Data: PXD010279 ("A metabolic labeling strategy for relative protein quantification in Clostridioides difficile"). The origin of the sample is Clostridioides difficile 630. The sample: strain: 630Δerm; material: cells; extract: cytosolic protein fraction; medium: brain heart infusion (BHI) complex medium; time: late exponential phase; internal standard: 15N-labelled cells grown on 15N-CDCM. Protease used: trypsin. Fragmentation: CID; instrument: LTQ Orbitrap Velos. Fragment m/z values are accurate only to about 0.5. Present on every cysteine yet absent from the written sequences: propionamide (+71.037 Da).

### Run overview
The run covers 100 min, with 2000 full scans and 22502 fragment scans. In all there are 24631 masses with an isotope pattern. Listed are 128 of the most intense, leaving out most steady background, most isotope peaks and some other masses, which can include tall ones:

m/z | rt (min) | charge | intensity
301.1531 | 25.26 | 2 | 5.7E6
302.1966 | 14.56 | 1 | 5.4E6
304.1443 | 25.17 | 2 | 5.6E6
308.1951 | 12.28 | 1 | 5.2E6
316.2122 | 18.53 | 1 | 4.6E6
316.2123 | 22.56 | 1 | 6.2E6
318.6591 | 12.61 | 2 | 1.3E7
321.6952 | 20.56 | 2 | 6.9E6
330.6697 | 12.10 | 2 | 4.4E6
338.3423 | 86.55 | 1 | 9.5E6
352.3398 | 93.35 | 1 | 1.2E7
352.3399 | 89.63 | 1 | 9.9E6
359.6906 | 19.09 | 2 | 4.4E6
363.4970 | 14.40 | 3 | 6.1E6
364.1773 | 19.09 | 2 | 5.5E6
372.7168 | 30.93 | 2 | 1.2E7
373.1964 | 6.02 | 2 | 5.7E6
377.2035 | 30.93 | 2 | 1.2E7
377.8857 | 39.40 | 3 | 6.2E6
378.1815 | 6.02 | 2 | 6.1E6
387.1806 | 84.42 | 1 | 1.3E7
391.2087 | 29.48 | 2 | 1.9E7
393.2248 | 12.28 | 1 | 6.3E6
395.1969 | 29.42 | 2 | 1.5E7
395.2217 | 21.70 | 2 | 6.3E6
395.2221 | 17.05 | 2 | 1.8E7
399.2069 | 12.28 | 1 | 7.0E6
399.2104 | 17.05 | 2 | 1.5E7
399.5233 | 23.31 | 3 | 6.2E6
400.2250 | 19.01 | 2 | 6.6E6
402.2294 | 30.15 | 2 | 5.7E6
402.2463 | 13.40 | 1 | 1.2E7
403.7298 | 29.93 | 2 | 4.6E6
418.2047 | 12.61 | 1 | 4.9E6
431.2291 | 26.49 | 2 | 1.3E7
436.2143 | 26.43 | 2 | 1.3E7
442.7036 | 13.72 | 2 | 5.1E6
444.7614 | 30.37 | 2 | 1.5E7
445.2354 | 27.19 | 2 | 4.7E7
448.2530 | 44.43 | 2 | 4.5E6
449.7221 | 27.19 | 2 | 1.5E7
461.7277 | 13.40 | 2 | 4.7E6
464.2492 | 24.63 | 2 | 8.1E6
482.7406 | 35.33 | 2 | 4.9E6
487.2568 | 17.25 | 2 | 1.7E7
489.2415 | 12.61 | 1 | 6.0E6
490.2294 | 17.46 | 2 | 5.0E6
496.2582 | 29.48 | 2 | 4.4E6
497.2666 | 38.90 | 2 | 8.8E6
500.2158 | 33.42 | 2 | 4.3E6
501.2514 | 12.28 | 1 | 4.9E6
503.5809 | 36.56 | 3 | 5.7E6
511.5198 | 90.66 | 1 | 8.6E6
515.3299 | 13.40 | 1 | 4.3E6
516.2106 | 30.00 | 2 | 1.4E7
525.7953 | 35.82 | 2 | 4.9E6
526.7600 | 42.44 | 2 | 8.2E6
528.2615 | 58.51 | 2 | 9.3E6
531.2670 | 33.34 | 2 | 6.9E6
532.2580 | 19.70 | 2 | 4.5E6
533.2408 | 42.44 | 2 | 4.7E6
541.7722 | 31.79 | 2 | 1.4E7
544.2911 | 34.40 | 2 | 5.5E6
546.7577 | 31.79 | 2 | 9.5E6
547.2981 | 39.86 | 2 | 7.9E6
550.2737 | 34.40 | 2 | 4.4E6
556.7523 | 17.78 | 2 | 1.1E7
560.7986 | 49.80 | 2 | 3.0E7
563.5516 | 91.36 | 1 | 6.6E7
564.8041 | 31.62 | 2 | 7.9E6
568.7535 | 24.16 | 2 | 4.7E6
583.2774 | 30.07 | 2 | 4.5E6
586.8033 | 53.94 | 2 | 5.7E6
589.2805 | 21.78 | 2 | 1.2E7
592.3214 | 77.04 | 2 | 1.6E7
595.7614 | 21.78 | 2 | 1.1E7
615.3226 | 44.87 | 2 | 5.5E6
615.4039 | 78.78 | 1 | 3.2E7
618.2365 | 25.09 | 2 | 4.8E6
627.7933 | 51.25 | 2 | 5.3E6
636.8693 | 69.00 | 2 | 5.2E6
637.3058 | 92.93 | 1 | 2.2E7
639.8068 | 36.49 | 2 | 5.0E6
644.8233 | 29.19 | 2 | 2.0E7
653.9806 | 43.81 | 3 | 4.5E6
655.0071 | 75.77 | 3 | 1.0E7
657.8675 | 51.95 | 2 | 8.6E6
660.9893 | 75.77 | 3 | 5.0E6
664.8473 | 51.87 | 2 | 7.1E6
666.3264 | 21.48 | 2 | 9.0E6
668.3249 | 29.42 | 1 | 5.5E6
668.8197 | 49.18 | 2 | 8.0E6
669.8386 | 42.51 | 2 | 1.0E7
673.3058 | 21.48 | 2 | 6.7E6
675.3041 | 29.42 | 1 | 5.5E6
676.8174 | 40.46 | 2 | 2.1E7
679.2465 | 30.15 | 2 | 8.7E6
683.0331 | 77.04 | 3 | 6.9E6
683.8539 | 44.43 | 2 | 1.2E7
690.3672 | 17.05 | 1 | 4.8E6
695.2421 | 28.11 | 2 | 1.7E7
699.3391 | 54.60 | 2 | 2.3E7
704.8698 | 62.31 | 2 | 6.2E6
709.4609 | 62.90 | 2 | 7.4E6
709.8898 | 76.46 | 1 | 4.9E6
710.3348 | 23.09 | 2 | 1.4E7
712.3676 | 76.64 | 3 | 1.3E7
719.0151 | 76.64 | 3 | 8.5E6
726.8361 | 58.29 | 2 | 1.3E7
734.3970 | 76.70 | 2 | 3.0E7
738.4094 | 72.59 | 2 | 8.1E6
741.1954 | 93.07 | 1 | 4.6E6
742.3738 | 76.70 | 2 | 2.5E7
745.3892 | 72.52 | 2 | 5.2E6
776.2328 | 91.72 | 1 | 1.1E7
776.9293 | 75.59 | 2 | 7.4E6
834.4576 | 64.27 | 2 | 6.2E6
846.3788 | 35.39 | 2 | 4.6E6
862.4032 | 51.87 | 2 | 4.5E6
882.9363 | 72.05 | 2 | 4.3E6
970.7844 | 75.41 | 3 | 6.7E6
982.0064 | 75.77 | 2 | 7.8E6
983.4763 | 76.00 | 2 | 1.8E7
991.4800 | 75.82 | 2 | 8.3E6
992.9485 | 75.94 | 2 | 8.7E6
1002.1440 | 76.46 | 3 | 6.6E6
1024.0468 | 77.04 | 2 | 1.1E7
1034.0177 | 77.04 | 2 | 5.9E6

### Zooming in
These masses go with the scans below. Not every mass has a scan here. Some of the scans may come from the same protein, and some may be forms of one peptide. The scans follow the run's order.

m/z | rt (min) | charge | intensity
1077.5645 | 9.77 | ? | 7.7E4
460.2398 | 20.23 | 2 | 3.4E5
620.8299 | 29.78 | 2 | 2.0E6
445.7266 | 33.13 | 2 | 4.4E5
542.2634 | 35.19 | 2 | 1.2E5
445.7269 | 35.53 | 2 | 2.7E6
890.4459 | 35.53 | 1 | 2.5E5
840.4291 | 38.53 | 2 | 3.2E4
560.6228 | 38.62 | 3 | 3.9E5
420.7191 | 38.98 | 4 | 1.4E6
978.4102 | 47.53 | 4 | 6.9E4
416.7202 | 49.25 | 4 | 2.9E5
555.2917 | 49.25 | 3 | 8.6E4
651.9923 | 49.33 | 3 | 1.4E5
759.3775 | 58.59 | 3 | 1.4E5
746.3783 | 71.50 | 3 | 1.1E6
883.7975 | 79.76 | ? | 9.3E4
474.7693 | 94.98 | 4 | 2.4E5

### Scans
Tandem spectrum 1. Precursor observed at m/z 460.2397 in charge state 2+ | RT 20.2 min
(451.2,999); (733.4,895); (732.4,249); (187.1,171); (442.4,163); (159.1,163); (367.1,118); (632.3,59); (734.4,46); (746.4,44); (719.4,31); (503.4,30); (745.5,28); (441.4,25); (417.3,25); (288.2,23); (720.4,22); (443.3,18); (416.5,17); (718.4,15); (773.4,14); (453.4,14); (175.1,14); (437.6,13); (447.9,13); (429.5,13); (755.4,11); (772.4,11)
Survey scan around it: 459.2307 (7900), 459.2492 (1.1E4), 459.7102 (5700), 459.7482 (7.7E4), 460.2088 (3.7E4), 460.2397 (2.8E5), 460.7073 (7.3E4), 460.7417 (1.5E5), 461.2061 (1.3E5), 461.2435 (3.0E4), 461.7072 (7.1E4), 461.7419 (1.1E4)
Annotation: 159.1 a(2), 187.1 b(2), 288.2 b(3), 367.1 y(6)++, 417.3 b(4), 451.2 prec-H2O++, 503.4 y(4), 733.4 y(6), 734.4 y(6) 13C, 745.5 a(7), 755.4 b(7)-H2O, 773.4 b(7)
Putative peptide: SVTEENLK, probability 99%
From: Oxidative stress glutamate synthase (CD630_08280, Q18A21)

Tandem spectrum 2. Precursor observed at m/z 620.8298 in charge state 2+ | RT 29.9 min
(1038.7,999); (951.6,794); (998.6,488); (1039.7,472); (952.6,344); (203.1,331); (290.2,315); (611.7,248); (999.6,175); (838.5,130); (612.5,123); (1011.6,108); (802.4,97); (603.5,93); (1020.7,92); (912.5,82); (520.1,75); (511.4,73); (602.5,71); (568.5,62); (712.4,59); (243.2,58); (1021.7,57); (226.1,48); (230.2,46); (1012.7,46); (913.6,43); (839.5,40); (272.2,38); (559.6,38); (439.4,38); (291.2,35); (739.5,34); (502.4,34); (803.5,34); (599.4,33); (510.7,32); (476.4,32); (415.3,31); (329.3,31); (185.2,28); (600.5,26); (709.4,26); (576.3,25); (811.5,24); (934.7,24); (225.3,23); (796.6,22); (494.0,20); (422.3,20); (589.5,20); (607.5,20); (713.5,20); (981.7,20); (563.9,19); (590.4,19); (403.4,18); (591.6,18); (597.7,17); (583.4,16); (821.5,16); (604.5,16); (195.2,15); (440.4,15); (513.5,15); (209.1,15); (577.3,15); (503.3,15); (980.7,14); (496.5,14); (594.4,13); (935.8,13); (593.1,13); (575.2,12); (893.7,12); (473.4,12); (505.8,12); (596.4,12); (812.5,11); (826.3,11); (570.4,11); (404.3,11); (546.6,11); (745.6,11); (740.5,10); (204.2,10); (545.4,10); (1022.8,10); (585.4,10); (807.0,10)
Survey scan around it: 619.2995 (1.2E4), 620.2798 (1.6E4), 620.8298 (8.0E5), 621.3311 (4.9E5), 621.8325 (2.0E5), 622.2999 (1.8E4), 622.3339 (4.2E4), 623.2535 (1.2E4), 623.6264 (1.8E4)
Annotation: 185.2 y(2)-H2O, 203.1 y(2), 225.3 b(2)-H2O, 226.1 b(2)-NH3, 243.2 b(2), 272.2 y(3)-H2O, 290.2 y(3), 422.3 b(4)-NH3, 439.4 b(4), 440.4 b(4) 13C, 502.4 y(5), 503.3 y(5) 13C, 599.4 y(6)-H2O, 611.7 prec-H2O++, 739.5 b(7), 740.5 b(7) 13C, 802.4 y(8), 803.5 y(8) 13C, 838.5 b(8), 839.5 b(8) 13C, 951.6 b(9), 952.6 b(9) 13C, 998.6 y(10), 999.6 y(10) 13C, 1038.7 b(10), 1039.7 b(10) 13C
Putative peptide: NKPVGQDVISPS, probability 99%
From: Oxidative stress glutamate synthase (CD630_08280, Q18A21)

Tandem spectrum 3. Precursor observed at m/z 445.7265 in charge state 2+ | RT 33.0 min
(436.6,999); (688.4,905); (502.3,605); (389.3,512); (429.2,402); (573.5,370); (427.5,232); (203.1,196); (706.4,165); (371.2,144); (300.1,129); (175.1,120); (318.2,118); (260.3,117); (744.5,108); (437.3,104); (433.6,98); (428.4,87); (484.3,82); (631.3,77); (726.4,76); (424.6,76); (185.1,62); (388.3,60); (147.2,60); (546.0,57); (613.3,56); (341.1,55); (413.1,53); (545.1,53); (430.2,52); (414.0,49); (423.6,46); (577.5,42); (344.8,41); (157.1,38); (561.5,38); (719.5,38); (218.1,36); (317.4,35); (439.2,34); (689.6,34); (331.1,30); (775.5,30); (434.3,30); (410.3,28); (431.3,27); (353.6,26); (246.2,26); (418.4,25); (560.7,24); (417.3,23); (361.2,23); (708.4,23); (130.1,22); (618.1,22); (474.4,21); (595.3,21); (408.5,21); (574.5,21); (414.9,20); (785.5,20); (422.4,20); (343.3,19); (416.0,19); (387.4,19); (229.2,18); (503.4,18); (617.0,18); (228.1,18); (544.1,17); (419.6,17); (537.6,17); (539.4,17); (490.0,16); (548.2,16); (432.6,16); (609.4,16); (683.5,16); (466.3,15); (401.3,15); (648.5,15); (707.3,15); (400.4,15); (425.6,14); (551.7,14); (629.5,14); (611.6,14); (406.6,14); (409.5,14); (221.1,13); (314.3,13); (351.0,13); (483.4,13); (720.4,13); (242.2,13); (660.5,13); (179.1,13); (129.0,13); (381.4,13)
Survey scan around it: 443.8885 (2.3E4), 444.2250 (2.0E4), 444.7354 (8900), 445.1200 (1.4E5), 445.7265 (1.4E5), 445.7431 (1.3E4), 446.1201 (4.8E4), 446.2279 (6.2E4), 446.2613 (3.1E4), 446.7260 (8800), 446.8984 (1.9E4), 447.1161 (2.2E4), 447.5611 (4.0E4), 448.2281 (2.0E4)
Annotation: 130.1 y(1)-NH3, 147.2 y(1), 175.1 a(2), 185.1 b(2)-H2O, 203.1 b(2), 260.3 y(2), 300.1 b(3)-H2O, 318.2 b(3), 361.2 a(4), 371.2 b(4)-H2O, 389.3 y(3), 436.6 prec-H2O++, 484.3 b(5)-H2O, 502.3 y(4), 503.4 y(4) 13C, 573.5 y(5), 574.5 y(5) 13C, 613.3 b(6)-H2O, 631.3 b(6), 688.4 y(6), 689.6 y(6) 13C, 726.4 b(7)-H2O, 744.5 b(7), 775.5 y(7)
Putative peptide: N(deam)SDAIEIK, probability 99%
From: Oxidative stress glutamate synthase (CD630_08280, Q18A21)

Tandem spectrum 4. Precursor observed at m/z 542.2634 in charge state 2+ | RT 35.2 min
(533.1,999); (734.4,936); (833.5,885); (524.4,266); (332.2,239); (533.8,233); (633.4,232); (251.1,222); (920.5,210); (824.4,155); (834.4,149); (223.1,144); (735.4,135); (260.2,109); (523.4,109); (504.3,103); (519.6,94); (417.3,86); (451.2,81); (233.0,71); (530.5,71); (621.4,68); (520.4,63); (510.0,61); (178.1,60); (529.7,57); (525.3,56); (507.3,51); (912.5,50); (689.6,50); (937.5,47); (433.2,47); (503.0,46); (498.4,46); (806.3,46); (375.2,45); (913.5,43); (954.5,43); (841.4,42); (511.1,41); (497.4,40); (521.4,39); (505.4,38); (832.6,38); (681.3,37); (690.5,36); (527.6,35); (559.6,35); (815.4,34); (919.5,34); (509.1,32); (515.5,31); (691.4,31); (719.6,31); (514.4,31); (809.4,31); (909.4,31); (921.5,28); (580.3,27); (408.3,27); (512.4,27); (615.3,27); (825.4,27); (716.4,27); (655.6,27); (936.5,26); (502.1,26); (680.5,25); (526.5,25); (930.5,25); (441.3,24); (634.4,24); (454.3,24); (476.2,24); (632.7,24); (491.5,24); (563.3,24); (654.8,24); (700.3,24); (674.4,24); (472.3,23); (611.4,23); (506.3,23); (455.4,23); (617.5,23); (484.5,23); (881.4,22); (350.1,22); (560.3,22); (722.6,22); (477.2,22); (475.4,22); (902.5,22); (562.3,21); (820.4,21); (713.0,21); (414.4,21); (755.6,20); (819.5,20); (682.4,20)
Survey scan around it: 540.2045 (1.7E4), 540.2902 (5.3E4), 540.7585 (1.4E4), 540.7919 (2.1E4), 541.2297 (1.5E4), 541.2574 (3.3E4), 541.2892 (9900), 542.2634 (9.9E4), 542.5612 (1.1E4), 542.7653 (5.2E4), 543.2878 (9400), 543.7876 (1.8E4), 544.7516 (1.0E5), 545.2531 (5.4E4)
Annotation: 223.1 a(2), 233.0 b(2)-H2O, 251.1 b(2), 260.2 y(2), 332.2 b(3)-H2O, 350.1 b(3), 375.2 y(3), 417.3 y(7)++, 433.2 b(4)-H2O, 451.2 b(4), 504.3 y(4), 505.4 y(4) 13C, 533.1 prec-H2O++, 562.3 b(5)-H2O, 580.3 b(5), 615.3 y(5)-H2O, 633.4 y(5), 634.4 y(5) 13C, 734.4 y(6), 735.4 y(6) 13C, 806.3 b(7)-H2O, 815.4 y(7)-H2O, 824.4 b(7), 825.4 b(7) 13C, 833.5 y(7), 834.4 y(7) 13C, 902.5 y(8)-H2O, 919.5 b(8)-H2O, 920.5 y(8), 921.5 y(8) 13C, 937.5 b(8)
Putative peptide: YSVTEEN(deam)LK, probability 99%
From: Oxidative stress glutamate synthase (CD630_08280, Q18A21)

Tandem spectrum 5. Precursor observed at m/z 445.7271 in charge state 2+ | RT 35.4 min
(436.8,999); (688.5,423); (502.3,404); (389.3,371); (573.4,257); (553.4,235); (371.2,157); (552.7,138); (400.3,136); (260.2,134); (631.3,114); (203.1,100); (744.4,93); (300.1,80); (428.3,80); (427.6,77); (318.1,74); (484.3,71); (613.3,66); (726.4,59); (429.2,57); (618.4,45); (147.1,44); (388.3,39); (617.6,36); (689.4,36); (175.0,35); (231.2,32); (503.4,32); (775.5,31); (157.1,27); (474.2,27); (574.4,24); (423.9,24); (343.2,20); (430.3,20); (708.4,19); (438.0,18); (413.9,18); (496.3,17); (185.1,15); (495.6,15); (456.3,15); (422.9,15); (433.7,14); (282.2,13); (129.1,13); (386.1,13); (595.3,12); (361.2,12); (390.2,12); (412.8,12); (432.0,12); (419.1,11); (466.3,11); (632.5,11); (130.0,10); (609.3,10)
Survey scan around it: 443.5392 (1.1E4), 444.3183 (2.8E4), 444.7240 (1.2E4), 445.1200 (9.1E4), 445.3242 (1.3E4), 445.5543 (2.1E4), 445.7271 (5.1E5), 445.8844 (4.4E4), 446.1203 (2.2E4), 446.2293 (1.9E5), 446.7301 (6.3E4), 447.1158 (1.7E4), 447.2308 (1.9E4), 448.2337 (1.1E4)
Same precursor as scan 3, but 2 min later. Shared peaks include that scan's b(7), y(1), y(2), y(3), y(4), y(5), y(6) and y(7).
Annotation: 147.1 y(1), 175.0 a(2), 203.1 b(2), 260.2 y(2), 300.1 b(3)-H2O, 318.1 b(3), 371.2 b(4)-H2O, 388.3 y(7)++, 389.3 y(3), 390.2 y(3) 13C, 436.8 prec-H2O++, 474.2 a(5), 502.3 y(4), 503.4 y(4) 13C, 573.4 y(5), 574.4 y(5) 13C, 613.3 b(6)-H2O, 631.3 b(6), 632.5 b(6) 13C, 688.5 y(6), 689.4 y(6) 13C, 726.4 b(7)-H2O, 744.4 b(7), 775.5 y(7)
Putative peptide: N(deam)SDAIEIK, probability 99%
From: Oxidative stress glutamate synthase (CD630_08280, Q18A21)

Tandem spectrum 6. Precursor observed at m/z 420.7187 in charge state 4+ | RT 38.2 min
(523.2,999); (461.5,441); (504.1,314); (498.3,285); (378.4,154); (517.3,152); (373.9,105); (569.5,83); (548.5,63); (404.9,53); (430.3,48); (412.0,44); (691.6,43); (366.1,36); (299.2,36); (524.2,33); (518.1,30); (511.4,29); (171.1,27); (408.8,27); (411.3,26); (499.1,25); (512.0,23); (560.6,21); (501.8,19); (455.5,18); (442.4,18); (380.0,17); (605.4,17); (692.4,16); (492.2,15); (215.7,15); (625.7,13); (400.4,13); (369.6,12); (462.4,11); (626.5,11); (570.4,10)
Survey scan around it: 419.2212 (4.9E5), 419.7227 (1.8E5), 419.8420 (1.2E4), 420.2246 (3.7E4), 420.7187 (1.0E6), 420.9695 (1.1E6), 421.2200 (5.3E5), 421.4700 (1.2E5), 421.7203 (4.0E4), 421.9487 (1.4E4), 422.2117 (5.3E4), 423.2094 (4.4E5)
Annotation: 171.1 b(2), 299.2 b(3), 373.9 b(12)-H2O+++, 430.3 y(4), 461.5 y(14)+++, 498.3 y(15)-H2O+++ or y(15)-NH3+++, 504.1 y(15)+++, 517.3 y(16)-H2O+++ or y(16)-NH3+++, 523.2 y(16)+++, 548.5 y(11)++, 569.5 b(12)++, 691.6 y(14)++
Putative peptide: IGQGTKPGM(ox)GGHLPGEK, probability 95%
From: Oxidative stress glutamate synthase (CD630_08280, Q18A21)

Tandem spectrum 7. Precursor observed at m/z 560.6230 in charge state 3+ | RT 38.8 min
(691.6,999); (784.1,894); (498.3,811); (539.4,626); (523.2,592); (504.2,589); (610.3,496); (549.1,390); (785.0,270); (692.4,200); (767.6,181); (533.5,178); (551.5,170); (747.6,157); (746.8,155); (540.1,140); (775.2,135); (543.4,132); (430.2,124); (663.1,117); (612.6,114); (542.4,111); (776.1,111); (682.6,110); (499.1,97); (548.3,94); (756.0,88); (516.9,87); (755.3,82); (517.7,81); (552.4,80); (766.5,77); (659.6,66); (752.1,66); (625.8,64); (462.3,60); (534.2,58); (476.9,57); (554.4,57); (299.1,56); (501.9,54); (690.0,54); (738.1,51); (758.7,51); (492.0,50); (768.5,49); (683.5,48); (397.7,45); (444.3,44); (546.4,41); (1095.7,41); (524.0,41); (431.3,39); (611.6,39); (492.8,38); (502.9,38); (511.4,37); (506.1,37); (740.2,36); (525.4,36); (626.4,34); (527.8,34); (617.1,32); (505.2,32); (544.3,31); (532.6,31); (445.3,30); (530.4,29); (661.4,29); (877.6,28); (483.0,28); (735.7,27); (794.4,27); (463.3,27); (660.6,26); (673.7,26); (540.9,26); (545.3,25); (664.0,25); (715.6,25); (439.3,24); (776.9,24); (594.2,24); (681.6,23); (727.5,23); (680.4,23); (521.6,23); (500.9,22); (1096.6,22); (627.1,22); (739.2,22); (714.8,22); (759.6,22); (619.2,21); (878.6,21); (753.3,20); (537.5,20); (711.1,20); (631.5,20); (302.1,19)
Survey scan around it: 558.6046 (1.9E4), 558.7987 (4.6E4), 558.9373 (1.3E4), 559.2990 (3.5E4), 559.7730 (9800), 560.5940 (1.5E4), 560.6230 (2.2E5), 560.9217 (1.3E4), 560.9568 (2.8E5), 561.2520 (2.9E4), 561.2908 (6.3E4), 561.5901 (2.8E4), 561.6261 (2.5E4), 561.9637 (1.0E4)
Same neutral mass as scan 6, at another charge. Recurring here: scan 6's y(4), y(11)++, y(14)++, y(15)+++ and y(16)+++.
Annotation: 430.2 y(4), 431.3 y(4) 13C, 504.2 y(15)+++, 523.2 y(16)+++, 539.4 y(11)-H2O++, 543.4 y(5), 544.3 y(5) 13C, 548.3 y(11)++, 612.6 y(12)++, 663.1 y(13)++, 680.4 y(6), 682.6 b(7) or y(14)-H2O++, 691.6 y(14)++, 755.3 y(15)++, 767.6 b(16)++, 775.2 y(16)-H2O++, 784.1 y(16)++, 794.4 y(8), 1095.7 y(11), 1096.6 y(11) 13C
Putative peptide: IGQGTKPGM(ox)GGHLPGEK, probability 99%
From: Oxidative stress glutamate synthase (CD630_08280, Q18A21)

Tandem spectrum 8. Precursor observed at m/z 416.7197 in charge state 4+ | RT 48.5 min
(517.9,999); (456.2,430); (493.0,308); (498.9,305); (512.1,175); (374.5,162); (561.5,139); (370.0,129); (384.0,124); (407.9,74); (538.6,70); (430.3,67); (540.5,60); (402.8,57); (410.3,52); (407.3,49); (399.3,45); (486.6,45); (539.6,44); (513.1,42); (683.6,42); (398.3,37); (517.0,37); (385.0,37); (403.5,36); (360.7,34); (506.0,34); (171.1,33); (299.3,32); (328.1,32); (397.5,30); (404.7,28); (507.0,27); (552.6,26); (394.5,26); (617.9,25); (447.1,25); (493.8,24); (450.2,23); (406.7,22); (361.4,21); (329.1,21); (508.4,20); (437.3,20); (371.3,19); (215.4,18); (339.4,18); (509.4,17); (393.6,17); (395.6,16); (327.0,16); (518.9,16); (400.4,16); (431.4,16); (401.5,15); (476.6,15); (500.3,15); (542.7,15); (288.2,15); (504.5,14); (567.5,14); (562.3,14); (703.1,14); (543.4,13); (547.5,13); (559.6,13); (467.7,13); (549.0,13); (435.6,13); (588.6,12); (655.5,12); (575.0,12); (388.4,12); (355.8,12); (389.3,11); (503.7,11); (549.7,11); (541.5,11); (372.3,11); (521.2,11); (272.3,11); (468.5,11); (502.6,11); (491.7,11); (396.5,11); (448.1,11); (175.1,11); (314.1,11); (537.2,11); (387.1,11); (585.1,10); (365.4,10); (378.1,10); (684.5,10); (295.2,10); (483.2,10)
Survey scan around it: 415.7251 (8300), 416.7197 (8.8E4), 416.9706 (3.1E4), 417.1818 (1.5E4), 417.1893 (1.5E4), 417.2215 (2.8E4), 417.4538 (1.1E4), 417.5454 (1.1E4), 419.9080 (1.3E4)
Compared with scan 6, this peptide measures about 16.00 Da lighter. The peaks in common include scan 6's b(2), b(3) and y(4). Moved by the same mass, divided by the ion's charge: that scan's b(12)++ to 561.5, y(14)+++ to 456.2, y(15)+++ to 498.9, y(16)+++ to 517.9.
Annotation: 171.1 b(2), 299.3 b(3), 370.0 b(8)++, 374.5 b(12)+++, 430.3 y(4), 431.4 y(4) 13C, 456.2 y(14)+++, 493.0 b(11)++, 498.9 y(15)+++, 512.1 y(16)-NH3+++ or y(16)-H2O+++, 517.9 y(16)+++, 561.5 b(12)++, 617.9 b(13)++
Putative peptide: IGQGTKPGMGGHLPGEK, probability 99%
From: Oxidative stress glutamate synthase (CD630_08280, Q18A21)

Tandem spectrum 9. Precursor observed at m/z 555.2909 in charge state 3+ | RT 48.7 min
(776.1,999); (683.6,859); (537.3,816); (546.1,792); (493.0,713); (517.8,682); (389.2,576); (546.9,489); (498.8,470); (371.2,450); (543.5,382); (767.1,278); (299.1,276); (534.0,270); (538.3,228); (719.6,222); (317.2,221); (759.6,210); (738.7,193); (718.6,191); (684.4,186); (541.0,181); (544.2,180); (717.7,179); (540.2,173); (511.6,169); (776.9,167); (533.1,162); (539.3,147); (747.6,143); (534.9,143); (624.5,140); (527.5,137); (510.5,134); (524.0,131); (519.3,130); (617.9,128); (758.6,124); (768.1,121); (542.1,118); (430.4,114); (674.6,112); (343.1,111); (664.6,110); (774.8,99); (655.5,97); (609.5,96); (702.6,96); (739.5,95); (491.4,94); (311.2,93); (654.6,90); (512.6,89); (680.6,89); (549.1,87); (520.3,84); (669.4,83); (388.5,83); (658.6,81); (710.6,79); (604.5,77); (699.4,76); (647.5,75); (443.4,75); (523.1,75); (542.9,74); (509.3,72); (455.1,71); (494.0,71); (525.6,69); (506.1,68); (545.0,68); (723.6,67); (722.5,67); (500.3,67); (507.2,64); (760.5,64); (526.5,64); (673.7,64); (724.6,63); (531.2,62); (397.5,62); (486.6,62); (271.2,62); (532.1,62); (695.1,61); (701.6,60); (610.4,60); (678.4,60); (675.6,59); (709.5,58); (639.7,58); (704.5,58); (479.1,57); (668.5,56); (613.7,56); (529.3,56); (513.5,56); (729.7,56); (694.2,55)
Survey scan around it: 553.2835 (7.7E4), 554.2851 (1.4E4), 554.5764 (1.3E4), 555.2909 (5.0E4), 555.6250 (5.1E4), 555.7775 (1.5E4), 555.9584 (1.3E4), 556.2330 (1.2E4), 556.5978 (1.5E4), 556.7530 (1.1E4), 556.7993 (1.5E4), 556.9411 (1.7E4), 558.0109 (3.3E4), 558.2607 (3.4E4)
Same neutral mass as scan 8, at another charge and at about the same time. The peaks in common include that scan's b(3), b(11)++, b(13)++, y(4), y(15)+++ and y(16)+++.
Annotation: 271.2 a(3), 299.1 b(3), 430.4 y(4), 493.0 b(11)++, 498.8 y(15)+++, 517.8 y(16)+++, 540.2 y(11)++, 543.5 y(5), 617.9 b(13)++, 683.6 y(14)++, 747.6 y(15)++, 759.6 b(16)++, 776.1 y(16)++
Putative peptide: IGQGTKPGMGGHLPGEK, probability 99%
From: Oxidative stress glutamate synthase (CD630_08280, Q18A21)

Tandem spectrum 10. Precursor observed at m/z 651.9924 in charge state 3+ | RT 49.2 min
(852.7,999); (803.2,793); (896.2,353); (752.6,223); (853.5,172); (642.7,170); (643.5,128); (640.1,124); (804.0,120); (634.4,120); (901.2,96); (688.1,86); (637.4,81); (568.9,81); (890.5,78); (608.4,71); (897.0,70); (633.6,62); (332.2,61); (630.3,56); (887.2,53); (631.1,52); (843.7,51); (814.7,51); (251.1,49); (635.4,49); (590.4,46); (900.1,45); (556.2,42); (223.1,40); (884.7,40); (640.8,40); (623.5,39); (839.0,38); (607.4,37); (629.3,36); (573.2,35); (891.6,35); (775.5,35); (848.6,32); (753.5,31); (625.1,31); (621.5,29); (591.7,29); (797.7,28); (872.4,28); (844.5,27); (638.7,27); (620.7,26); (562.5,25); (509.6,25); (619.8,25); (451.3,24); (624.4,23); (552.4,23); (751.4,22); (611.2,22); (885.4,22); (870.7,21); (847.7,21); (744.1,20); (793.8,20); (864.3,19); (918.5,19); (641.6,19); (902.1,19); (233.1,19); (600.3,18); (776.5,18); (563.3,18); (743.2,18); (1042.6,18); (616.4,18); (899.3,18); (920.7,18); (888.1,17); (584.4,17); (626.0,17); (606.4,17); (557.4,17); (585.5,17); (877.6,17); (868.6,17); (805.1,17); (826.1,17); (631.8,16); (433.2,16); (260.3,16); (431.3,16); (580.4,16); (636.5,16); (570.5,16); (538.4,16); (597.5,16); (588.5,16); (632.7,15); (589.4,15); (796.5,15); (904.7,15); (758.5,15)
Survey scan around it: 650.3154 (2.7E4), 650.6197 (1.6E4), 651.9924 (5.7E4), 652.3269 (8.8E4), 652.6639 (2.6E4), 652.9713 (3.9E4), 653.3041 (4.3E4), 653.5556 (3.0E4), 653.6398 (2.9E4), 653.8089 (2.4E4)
Against scan 4, the neutral mass is about 870.44 Da heavier. Recurring here: that scan's b(2) and b(4). Shifted by that mass, divided by the ion's charge: scan 4's y(7)++ to 852.7 (y(15)++ here).
Annotation: 223.1 a(2), 251.1 b(2), 332.2 b(3)-H2O, 451.3 b(4), 568.9 y(15)+++, 590.4 b(10)++, 623.5 y(11)++, 688.1 y(12)++, 752.6 y(13)++, 775.5 y(7), 776.5 y(7) 13C, 803.2 y(14)++, 852.7 y(15)++, 890.5 y(8), 891.6 y(8) 13C, 896.2 y(16)++
Putative peptide: YSVTEENLKN(deam)SDAIEIK, probability 95%
From: Oxidative stress glutamate synthase (CD630_08280, Q18A21)

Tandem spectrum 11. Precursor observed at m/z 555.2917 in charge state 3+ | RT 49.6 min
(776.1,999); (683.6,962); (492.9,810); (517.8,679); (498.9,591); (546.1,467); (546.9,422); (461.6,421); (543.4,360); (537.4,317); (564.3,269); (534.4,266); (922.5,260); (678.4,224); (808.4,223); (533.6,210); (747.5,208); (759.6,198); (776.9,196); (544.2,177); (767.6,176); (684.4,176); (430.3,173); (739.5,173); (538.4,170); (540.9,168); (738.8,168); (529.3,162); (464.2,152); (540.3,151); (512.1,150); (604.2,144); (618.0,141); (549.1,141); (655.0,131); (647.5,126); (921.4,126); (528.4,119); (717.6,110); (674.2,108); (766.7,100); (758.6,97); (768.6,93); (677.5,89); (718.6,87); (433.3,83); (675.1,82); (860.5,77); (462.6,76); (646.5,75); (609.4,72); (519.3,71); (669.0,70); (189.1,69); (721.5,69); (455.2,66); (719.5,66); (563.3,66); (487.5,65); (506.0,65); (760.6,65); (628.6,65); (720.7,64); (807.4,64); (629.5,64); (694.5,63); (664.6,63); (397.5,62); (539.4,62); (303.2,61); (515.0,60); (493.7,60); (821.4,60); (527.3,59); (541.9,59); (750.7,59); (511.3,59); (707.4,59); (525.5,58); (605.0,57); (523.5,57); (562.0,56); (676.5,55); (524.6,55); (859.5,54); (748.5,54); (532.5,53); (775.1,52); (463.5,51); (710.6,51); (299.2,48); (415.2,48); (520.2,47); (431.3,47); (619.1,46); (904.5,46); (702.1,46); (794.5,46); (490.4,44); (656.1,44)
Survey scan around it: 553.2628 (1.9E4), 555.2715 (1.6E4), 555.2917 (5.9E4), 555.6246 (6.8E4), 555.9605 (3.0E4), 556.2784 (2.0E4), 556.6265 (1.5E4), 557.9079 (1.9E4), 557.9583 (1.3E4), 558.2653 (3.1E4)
The same precursor as scan 9. Shared peaks include that scan's y(4), y(5), y(11)++, y(14)++, y(15)++, y(15)+++, y(16)++ and y(16)+++.
Annotation: 299.2 b(3), 430.3 y(4), 431.3 y(4) 13C, 464.2 b(10)++, 492.9 b(11)++, 498.9 y(15)+++, 517.8 y(16)+++, 540.3 y(11)++, 543.4 y(5), 618.0 b(13)++, 655.0 y(13)++, 683.6 y(14)++, 739.5 b(8), 747.5 y(15)++, 759.6 b(16)++, 776.1 y(16)++, 794.5 y(8)
Putative peptide: IGQGTKPGMGGHLPGEK, probability 99%
From: Oxidative stress glutamate synthase (CD630_08280, Q18A21)

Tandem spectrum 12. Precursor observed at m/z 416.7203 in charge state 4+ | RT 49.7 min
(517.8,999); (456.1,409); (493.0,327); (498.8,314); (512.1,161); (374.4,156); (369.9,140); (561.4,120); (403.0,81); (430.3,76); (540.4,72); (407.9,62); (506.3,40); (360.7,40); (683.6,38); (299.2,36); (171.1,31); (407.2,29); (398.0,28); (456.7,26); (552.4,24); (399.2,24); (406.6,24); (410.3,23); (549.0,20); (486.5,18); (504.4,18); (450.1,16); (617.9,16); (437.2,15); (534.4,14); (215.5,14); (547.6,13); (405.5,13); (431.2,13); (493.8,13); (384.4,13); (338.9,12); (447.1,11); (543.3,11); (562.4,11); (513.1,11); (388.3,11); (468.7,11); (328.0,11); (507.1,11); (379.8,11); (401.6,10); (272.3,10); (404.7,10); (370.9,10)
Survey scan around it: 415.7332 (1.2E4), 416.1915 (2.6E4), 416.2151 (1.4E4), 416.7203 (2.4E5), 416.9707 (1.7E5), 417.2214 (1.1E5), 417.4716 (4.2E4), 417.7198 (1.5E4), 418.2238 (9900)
The same neutral mass as scan 11, at another charge and at about the same time. Recurring here: that scan's b(3), b(11)++, y(4), y(11)++, y(14)++, y(15)+++ and y(16)+++.
Annotation: 171.1 b(2), 299.2 b(3), 398.0 y(8)++, 430.3 y(4), 431.2 y(4) 13C, 456.1 y(14)+++, 493.0 b(11)++, 498.8 y(15)+++, 512.1 y(16)-NH3+++ or y(16)-H2O+++, 517.8 y(16)+++, 540.4 y(11)++, 552.4 b(12)-H2O++, 561.4 b(12)++, 683.6 y(14)++
Putative peptide: IGQGTKPGMGGHLPGEK, probability 99%
From: Oxidative stress glutamate synthase (CD630_08280, Q18A21)

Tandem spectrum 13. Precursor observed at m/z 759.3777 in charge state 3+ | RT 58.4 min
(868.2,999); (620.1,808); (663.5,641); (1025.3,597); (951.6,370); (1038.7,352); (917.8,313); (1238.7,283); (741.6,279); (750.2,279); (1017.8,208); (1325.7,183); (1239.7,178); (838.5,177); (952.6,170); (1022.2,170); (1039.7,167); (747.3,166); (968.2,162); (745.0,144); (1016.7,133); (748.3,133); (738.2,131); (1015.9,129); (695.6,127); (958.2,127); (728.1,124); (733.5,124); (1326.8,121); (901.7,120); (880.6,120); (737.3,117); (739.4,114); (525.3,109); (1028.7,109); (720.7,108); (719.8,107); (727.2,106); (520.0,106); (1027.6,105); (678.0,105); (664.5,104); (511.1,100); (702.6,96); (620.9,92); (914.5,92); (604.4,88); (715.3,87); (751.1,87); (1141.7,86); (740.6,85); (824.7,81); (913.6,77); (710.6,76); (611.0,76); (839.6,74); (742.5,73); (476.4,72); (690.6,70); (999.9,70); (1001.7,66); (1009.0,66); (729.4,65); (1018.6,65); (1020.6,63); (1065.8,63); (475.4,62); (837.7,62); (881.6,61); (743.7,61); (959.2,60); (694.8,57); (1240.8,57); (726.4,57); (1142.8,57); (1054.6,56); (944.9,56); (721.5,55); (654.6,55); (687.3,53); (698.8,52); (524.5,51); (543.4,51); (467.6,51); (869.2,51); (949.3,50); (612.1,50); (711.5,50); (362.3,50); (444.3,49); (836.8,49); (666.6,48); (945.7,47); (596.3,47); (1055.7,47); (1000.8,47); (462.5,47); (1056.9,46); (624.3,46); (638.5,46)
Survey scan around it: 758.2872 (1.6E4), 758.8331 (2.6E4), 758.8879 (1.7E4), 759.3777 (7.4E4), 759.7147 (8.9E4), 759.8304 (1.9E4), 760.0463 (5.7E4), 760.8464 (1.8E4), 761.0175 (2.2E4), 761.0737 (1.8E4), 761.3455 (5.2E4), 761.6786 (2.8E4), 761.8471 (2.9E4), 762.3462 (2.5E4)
Compared with scan 2, the neutral mass is about 1035.47 Da heavier. The peaks in common include scan 2's b(8), b(9) and b(10). Shifted by that mass: scan 2's y(2) to 1238.7 (y(10) here), y(3) to 1325.7 (y(11) here).
Annotation: 362.3 y(3), 475.4 y(4), 476.4 b(9)++, 520.0 b(10)++, 604.4 y(5), 620.1 y(10)++, 624.3 b(6), 663.5 y(11)++, 719.8 y(12)++, 733.5 y(6), 838.5 b(8), 839.6 b(8) 13C, 880.6 y(7), 881.6 y(7) 13C, 901.7 b(16)++, 951.6 b(9), 952.6 b(9) 13C, 958.2 b(17)++, 1017.8 y(18)++, 1020.6 b(10)-H2O, 1022.2 b(18)++, 1038.7 b(10), 1039.7 b(10) 13C, 1054.6 y(8), 1055.7 y(8) 13C, 1141.7 y(9), 1142.8 y(9) 13C, 1238.7 y(10), 1239.7 y(10) 13C, 1325.7 y(11), 1326.8 y(11) 13C
Putative peptide: NKPVGQDVISPSCFEEIQSK, probability 99%
From: Oxidative stress glutamate synthase (CD630_08280, Q18A21)

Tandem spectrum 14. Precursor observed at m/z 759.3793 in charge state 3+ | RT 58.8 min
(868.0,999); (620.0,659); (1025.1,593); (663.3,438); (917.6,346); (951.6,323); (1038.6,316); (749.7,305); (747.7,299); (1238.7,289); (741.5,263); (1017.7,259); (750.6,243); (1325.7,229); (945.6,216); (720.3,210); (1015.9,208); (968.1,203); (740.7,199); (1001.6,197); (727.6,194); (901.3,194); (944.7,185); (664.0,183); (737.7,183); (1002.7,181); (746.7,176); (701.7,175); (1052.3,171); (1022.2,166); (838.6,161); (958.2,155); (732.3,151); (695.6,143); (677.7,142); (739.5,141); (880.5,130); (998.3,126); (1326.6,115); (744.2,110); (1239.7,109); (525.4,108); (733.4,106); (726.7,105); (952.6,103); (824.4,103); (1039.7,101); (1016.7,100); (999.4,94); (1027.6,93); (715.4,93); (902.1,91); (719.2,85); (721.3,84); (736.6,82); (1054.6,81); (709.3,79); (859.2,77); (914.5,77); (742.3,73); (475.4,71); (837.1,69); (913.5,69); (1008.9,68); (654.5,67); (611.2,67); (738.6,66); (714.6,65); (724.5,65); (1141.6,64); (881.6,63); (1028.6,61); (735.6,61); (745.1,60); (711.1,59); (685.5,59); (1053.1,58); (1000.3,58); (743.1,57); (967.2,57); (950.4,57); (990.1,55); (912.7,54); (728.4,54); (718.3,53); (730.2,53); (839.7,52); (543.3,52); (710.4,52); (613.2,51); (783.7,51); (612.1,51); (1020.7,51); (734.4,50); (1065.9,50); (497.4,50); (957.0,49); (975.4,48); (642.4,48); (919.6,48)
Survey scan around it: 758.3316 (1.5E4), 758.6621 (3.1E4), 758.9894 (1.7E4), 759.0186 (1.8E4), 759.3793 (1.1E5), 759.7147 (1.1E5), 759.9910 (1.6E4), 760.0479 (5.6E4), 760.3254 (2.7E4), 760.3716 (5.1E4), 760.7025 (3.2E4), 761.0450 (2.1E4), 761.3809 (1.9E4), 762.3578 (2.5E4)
Same precursor as scan 13 and at about the same time. Shared peaks include scan 13's y(8), y(9), y(10), y(10)++, y(11), y(11)++, y(12)++ and y(18)++.
Annotation: 475.4 y(4), 620.0 y(10)++, 663.3 y(11)++, 720.3 y(12)++, 739.5 b(7), 837.1 b(15)++, 838.6 b(8), 839.7 b(8) 13C, 880.5 y(7), 881.6 y(7) 13C, 919.6 y(16)++, 951.6 b(9), 952.6 b(9) 13C, 958.2 b(17)++, 1017.7 y(18)++, 1022.2 b(18)++, 1038.6 b(10), 1039.7 b(10) 13C, 1054.6 y(8), 1141.6 y(9), 1238.7 y(10), 1239.7 y(10) 13C, 1325.7 y(11), 1326.6 y(11) 13C
Putative peptide: NKPVGQDVISPSCFEEIQSK, probability 99%
From: Oxidative stress glutamate synthase (CD630_08280, Q18A21)

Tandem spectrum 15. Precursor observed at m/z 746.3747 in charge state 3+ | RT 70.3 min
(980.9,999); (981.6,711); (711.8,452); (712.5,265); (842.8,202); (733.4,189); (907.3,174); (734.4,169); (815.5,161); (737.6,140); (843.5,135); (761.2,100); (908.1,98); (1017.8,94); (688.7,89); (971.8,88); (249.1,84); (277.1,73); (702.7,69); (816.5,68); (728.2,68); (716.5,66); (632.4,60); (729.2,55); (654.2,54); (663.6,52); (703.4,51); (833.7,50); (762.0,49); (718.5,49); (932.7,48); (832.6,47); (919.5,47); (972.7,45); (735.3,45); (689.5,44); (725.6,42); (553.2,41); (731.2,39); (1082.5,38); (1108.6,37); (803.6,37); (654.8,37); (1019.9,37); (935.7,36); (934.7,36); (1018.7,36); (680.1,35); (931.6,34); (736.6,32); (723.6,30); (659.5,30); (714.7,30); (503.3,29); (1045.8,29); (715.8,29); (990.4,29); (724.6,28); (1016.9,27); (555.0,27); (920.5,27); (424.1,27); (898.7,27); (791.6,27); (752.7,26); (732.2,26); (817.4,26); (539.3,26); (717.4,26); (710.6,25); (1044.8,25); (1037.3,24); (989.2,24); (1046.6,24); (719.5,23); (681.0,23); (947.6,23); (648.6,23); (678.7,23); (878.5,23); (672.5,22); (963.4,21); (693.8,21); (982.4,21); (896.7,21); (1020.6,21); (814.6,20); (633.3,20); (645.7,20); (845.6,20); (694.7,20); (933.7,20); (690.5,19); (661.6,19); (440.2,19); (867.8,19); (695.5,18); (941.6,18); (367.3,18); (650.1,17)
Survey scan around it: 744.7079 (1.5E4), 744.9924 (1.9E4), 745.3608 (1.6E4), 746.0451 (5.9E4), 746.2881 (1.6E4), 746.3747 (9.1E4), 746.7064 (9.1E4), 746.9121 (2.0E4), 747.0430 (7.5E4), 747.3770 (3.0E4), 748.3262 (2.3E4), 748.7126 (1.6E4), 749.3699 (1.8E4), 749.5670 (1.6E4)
Annotation: 249.1 a(2), 503.3 y(4), 632.4 y(5), 633.3 y(5) 13C, 711.8 y(12)++, 733.4 y(6), 761.2 y(13)++, 815.5 b(6), 816.5 b(6) 13C, 832.6 y(7), 842.8 y(14)++, 907.3 y(15)++, 919.5 y(8), 920.5 y(8) 13C, 980.9 y(16)++, 1082.5 y(9)
Putative peptide: YIFEYVPN(deam)KYSVTEENLK, probability 95%
From: Oxidative stress glutamate synthase (CD630_08280, Q18A21)

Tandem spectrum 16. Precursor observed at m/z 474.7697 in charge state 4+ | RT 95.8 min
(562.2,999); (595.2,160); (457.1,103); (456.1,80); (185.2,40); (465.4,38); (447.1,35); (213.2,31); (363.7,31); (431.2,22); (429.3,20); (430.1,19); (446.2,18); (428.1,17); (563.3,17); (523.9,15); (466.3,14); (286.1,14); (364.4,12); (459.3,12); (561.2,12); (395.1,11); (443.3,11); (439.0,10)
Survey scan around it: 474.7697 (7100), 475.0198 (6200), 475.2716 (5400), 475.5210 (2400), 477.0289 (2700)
Annotation: 185.2 a(2), 213.2 b(2), 456.1 b(12)-H2O+++, 457.1 b(4), 562.2 y(15)+++, 595.2 y(16)+++
Putative peptide: LVDELREVSEGRPIGVK, probability 99%
From: Oxidative stress glutamate synthase (CD630_08280, Q18A21)

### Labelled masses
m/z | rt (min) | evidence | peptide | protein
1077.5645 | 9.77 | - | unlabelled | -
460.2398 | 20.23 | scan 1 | SVTEENLK | Oxidative stress glutamate synthase (Q18A21)
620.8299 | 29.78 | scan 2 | NKPVGQDVISPS | Oxidative stress glutamate synthase (Q18A21)
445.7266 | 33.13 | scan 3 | N(deam)SDAIEIK | Oxidative stress glutamate synthase (Q18A21)
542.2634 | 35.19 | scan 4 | YSVTEEN(deam)LK | Oxidative stress glutamate synthase (Q18A21)
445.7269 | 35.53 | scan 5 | N(deam)SDAIEIK | Oxidative stress glutamate synthase (Q18A21)
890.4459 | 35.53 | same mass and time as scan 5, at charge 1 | N(deam)SDAIEIK | Oxidative stress glutamate synthase (Q18A21)
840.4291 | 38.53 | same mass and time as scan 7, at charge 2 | IGQGTKPGM(ox)GGHLPGEK | Oxidative stress glutamate synthase (Q18A21)
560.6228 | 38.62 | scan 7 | IGQGTKPGM(ox)GGHLPGEK | Oxidative stress glutamate synthase (Q18A21)
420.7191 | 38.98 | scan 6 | IGQGTKPGM(ox)GGHLPGEK | Oxidative stress glutamate synthase (Q18A21)
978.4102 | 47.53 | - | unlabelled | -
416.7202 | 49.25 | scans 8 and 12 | IGQGTKPGMGGHLPGEK | Oxidative stress glutamate synthase (Q18A21)
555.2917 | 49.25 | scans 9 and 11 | IGQGTKPGMGGHLPGEK | Oxidative stress glutamate synthase (Q18A21)
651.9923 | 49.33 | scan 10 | YSVTEENLKN(deam)SDAIEIK | Oxidative stress glutamate synthase (Q18A21)
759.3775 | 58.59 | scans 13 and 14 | NKPVGQDVISPSCFEEIQSK | Oxidative stress glutamate synthase (Q18A21)
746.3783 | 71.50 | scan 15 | YIFEYVPN(deam)KYSVTEENLK | Oxidative stress glutamate synthase (Q18A21)
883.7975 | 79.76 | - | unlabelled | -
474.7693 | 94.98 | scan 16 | LVDELREVSEGRPIGVK | Oxidative stress glutamate synthase (Q18A21)

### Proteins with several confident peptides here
- Scans 1, 2, 3, 4, 5, 6, 7, 8, 9, 10, 11, 12, 13, 14, 15 and 16: 9 peptides of Oxidative stress glutamate synthase (CD630_08280, Q18A21). These scans cover residues 205-247, 257-276 and 282-298 of its 480 residues.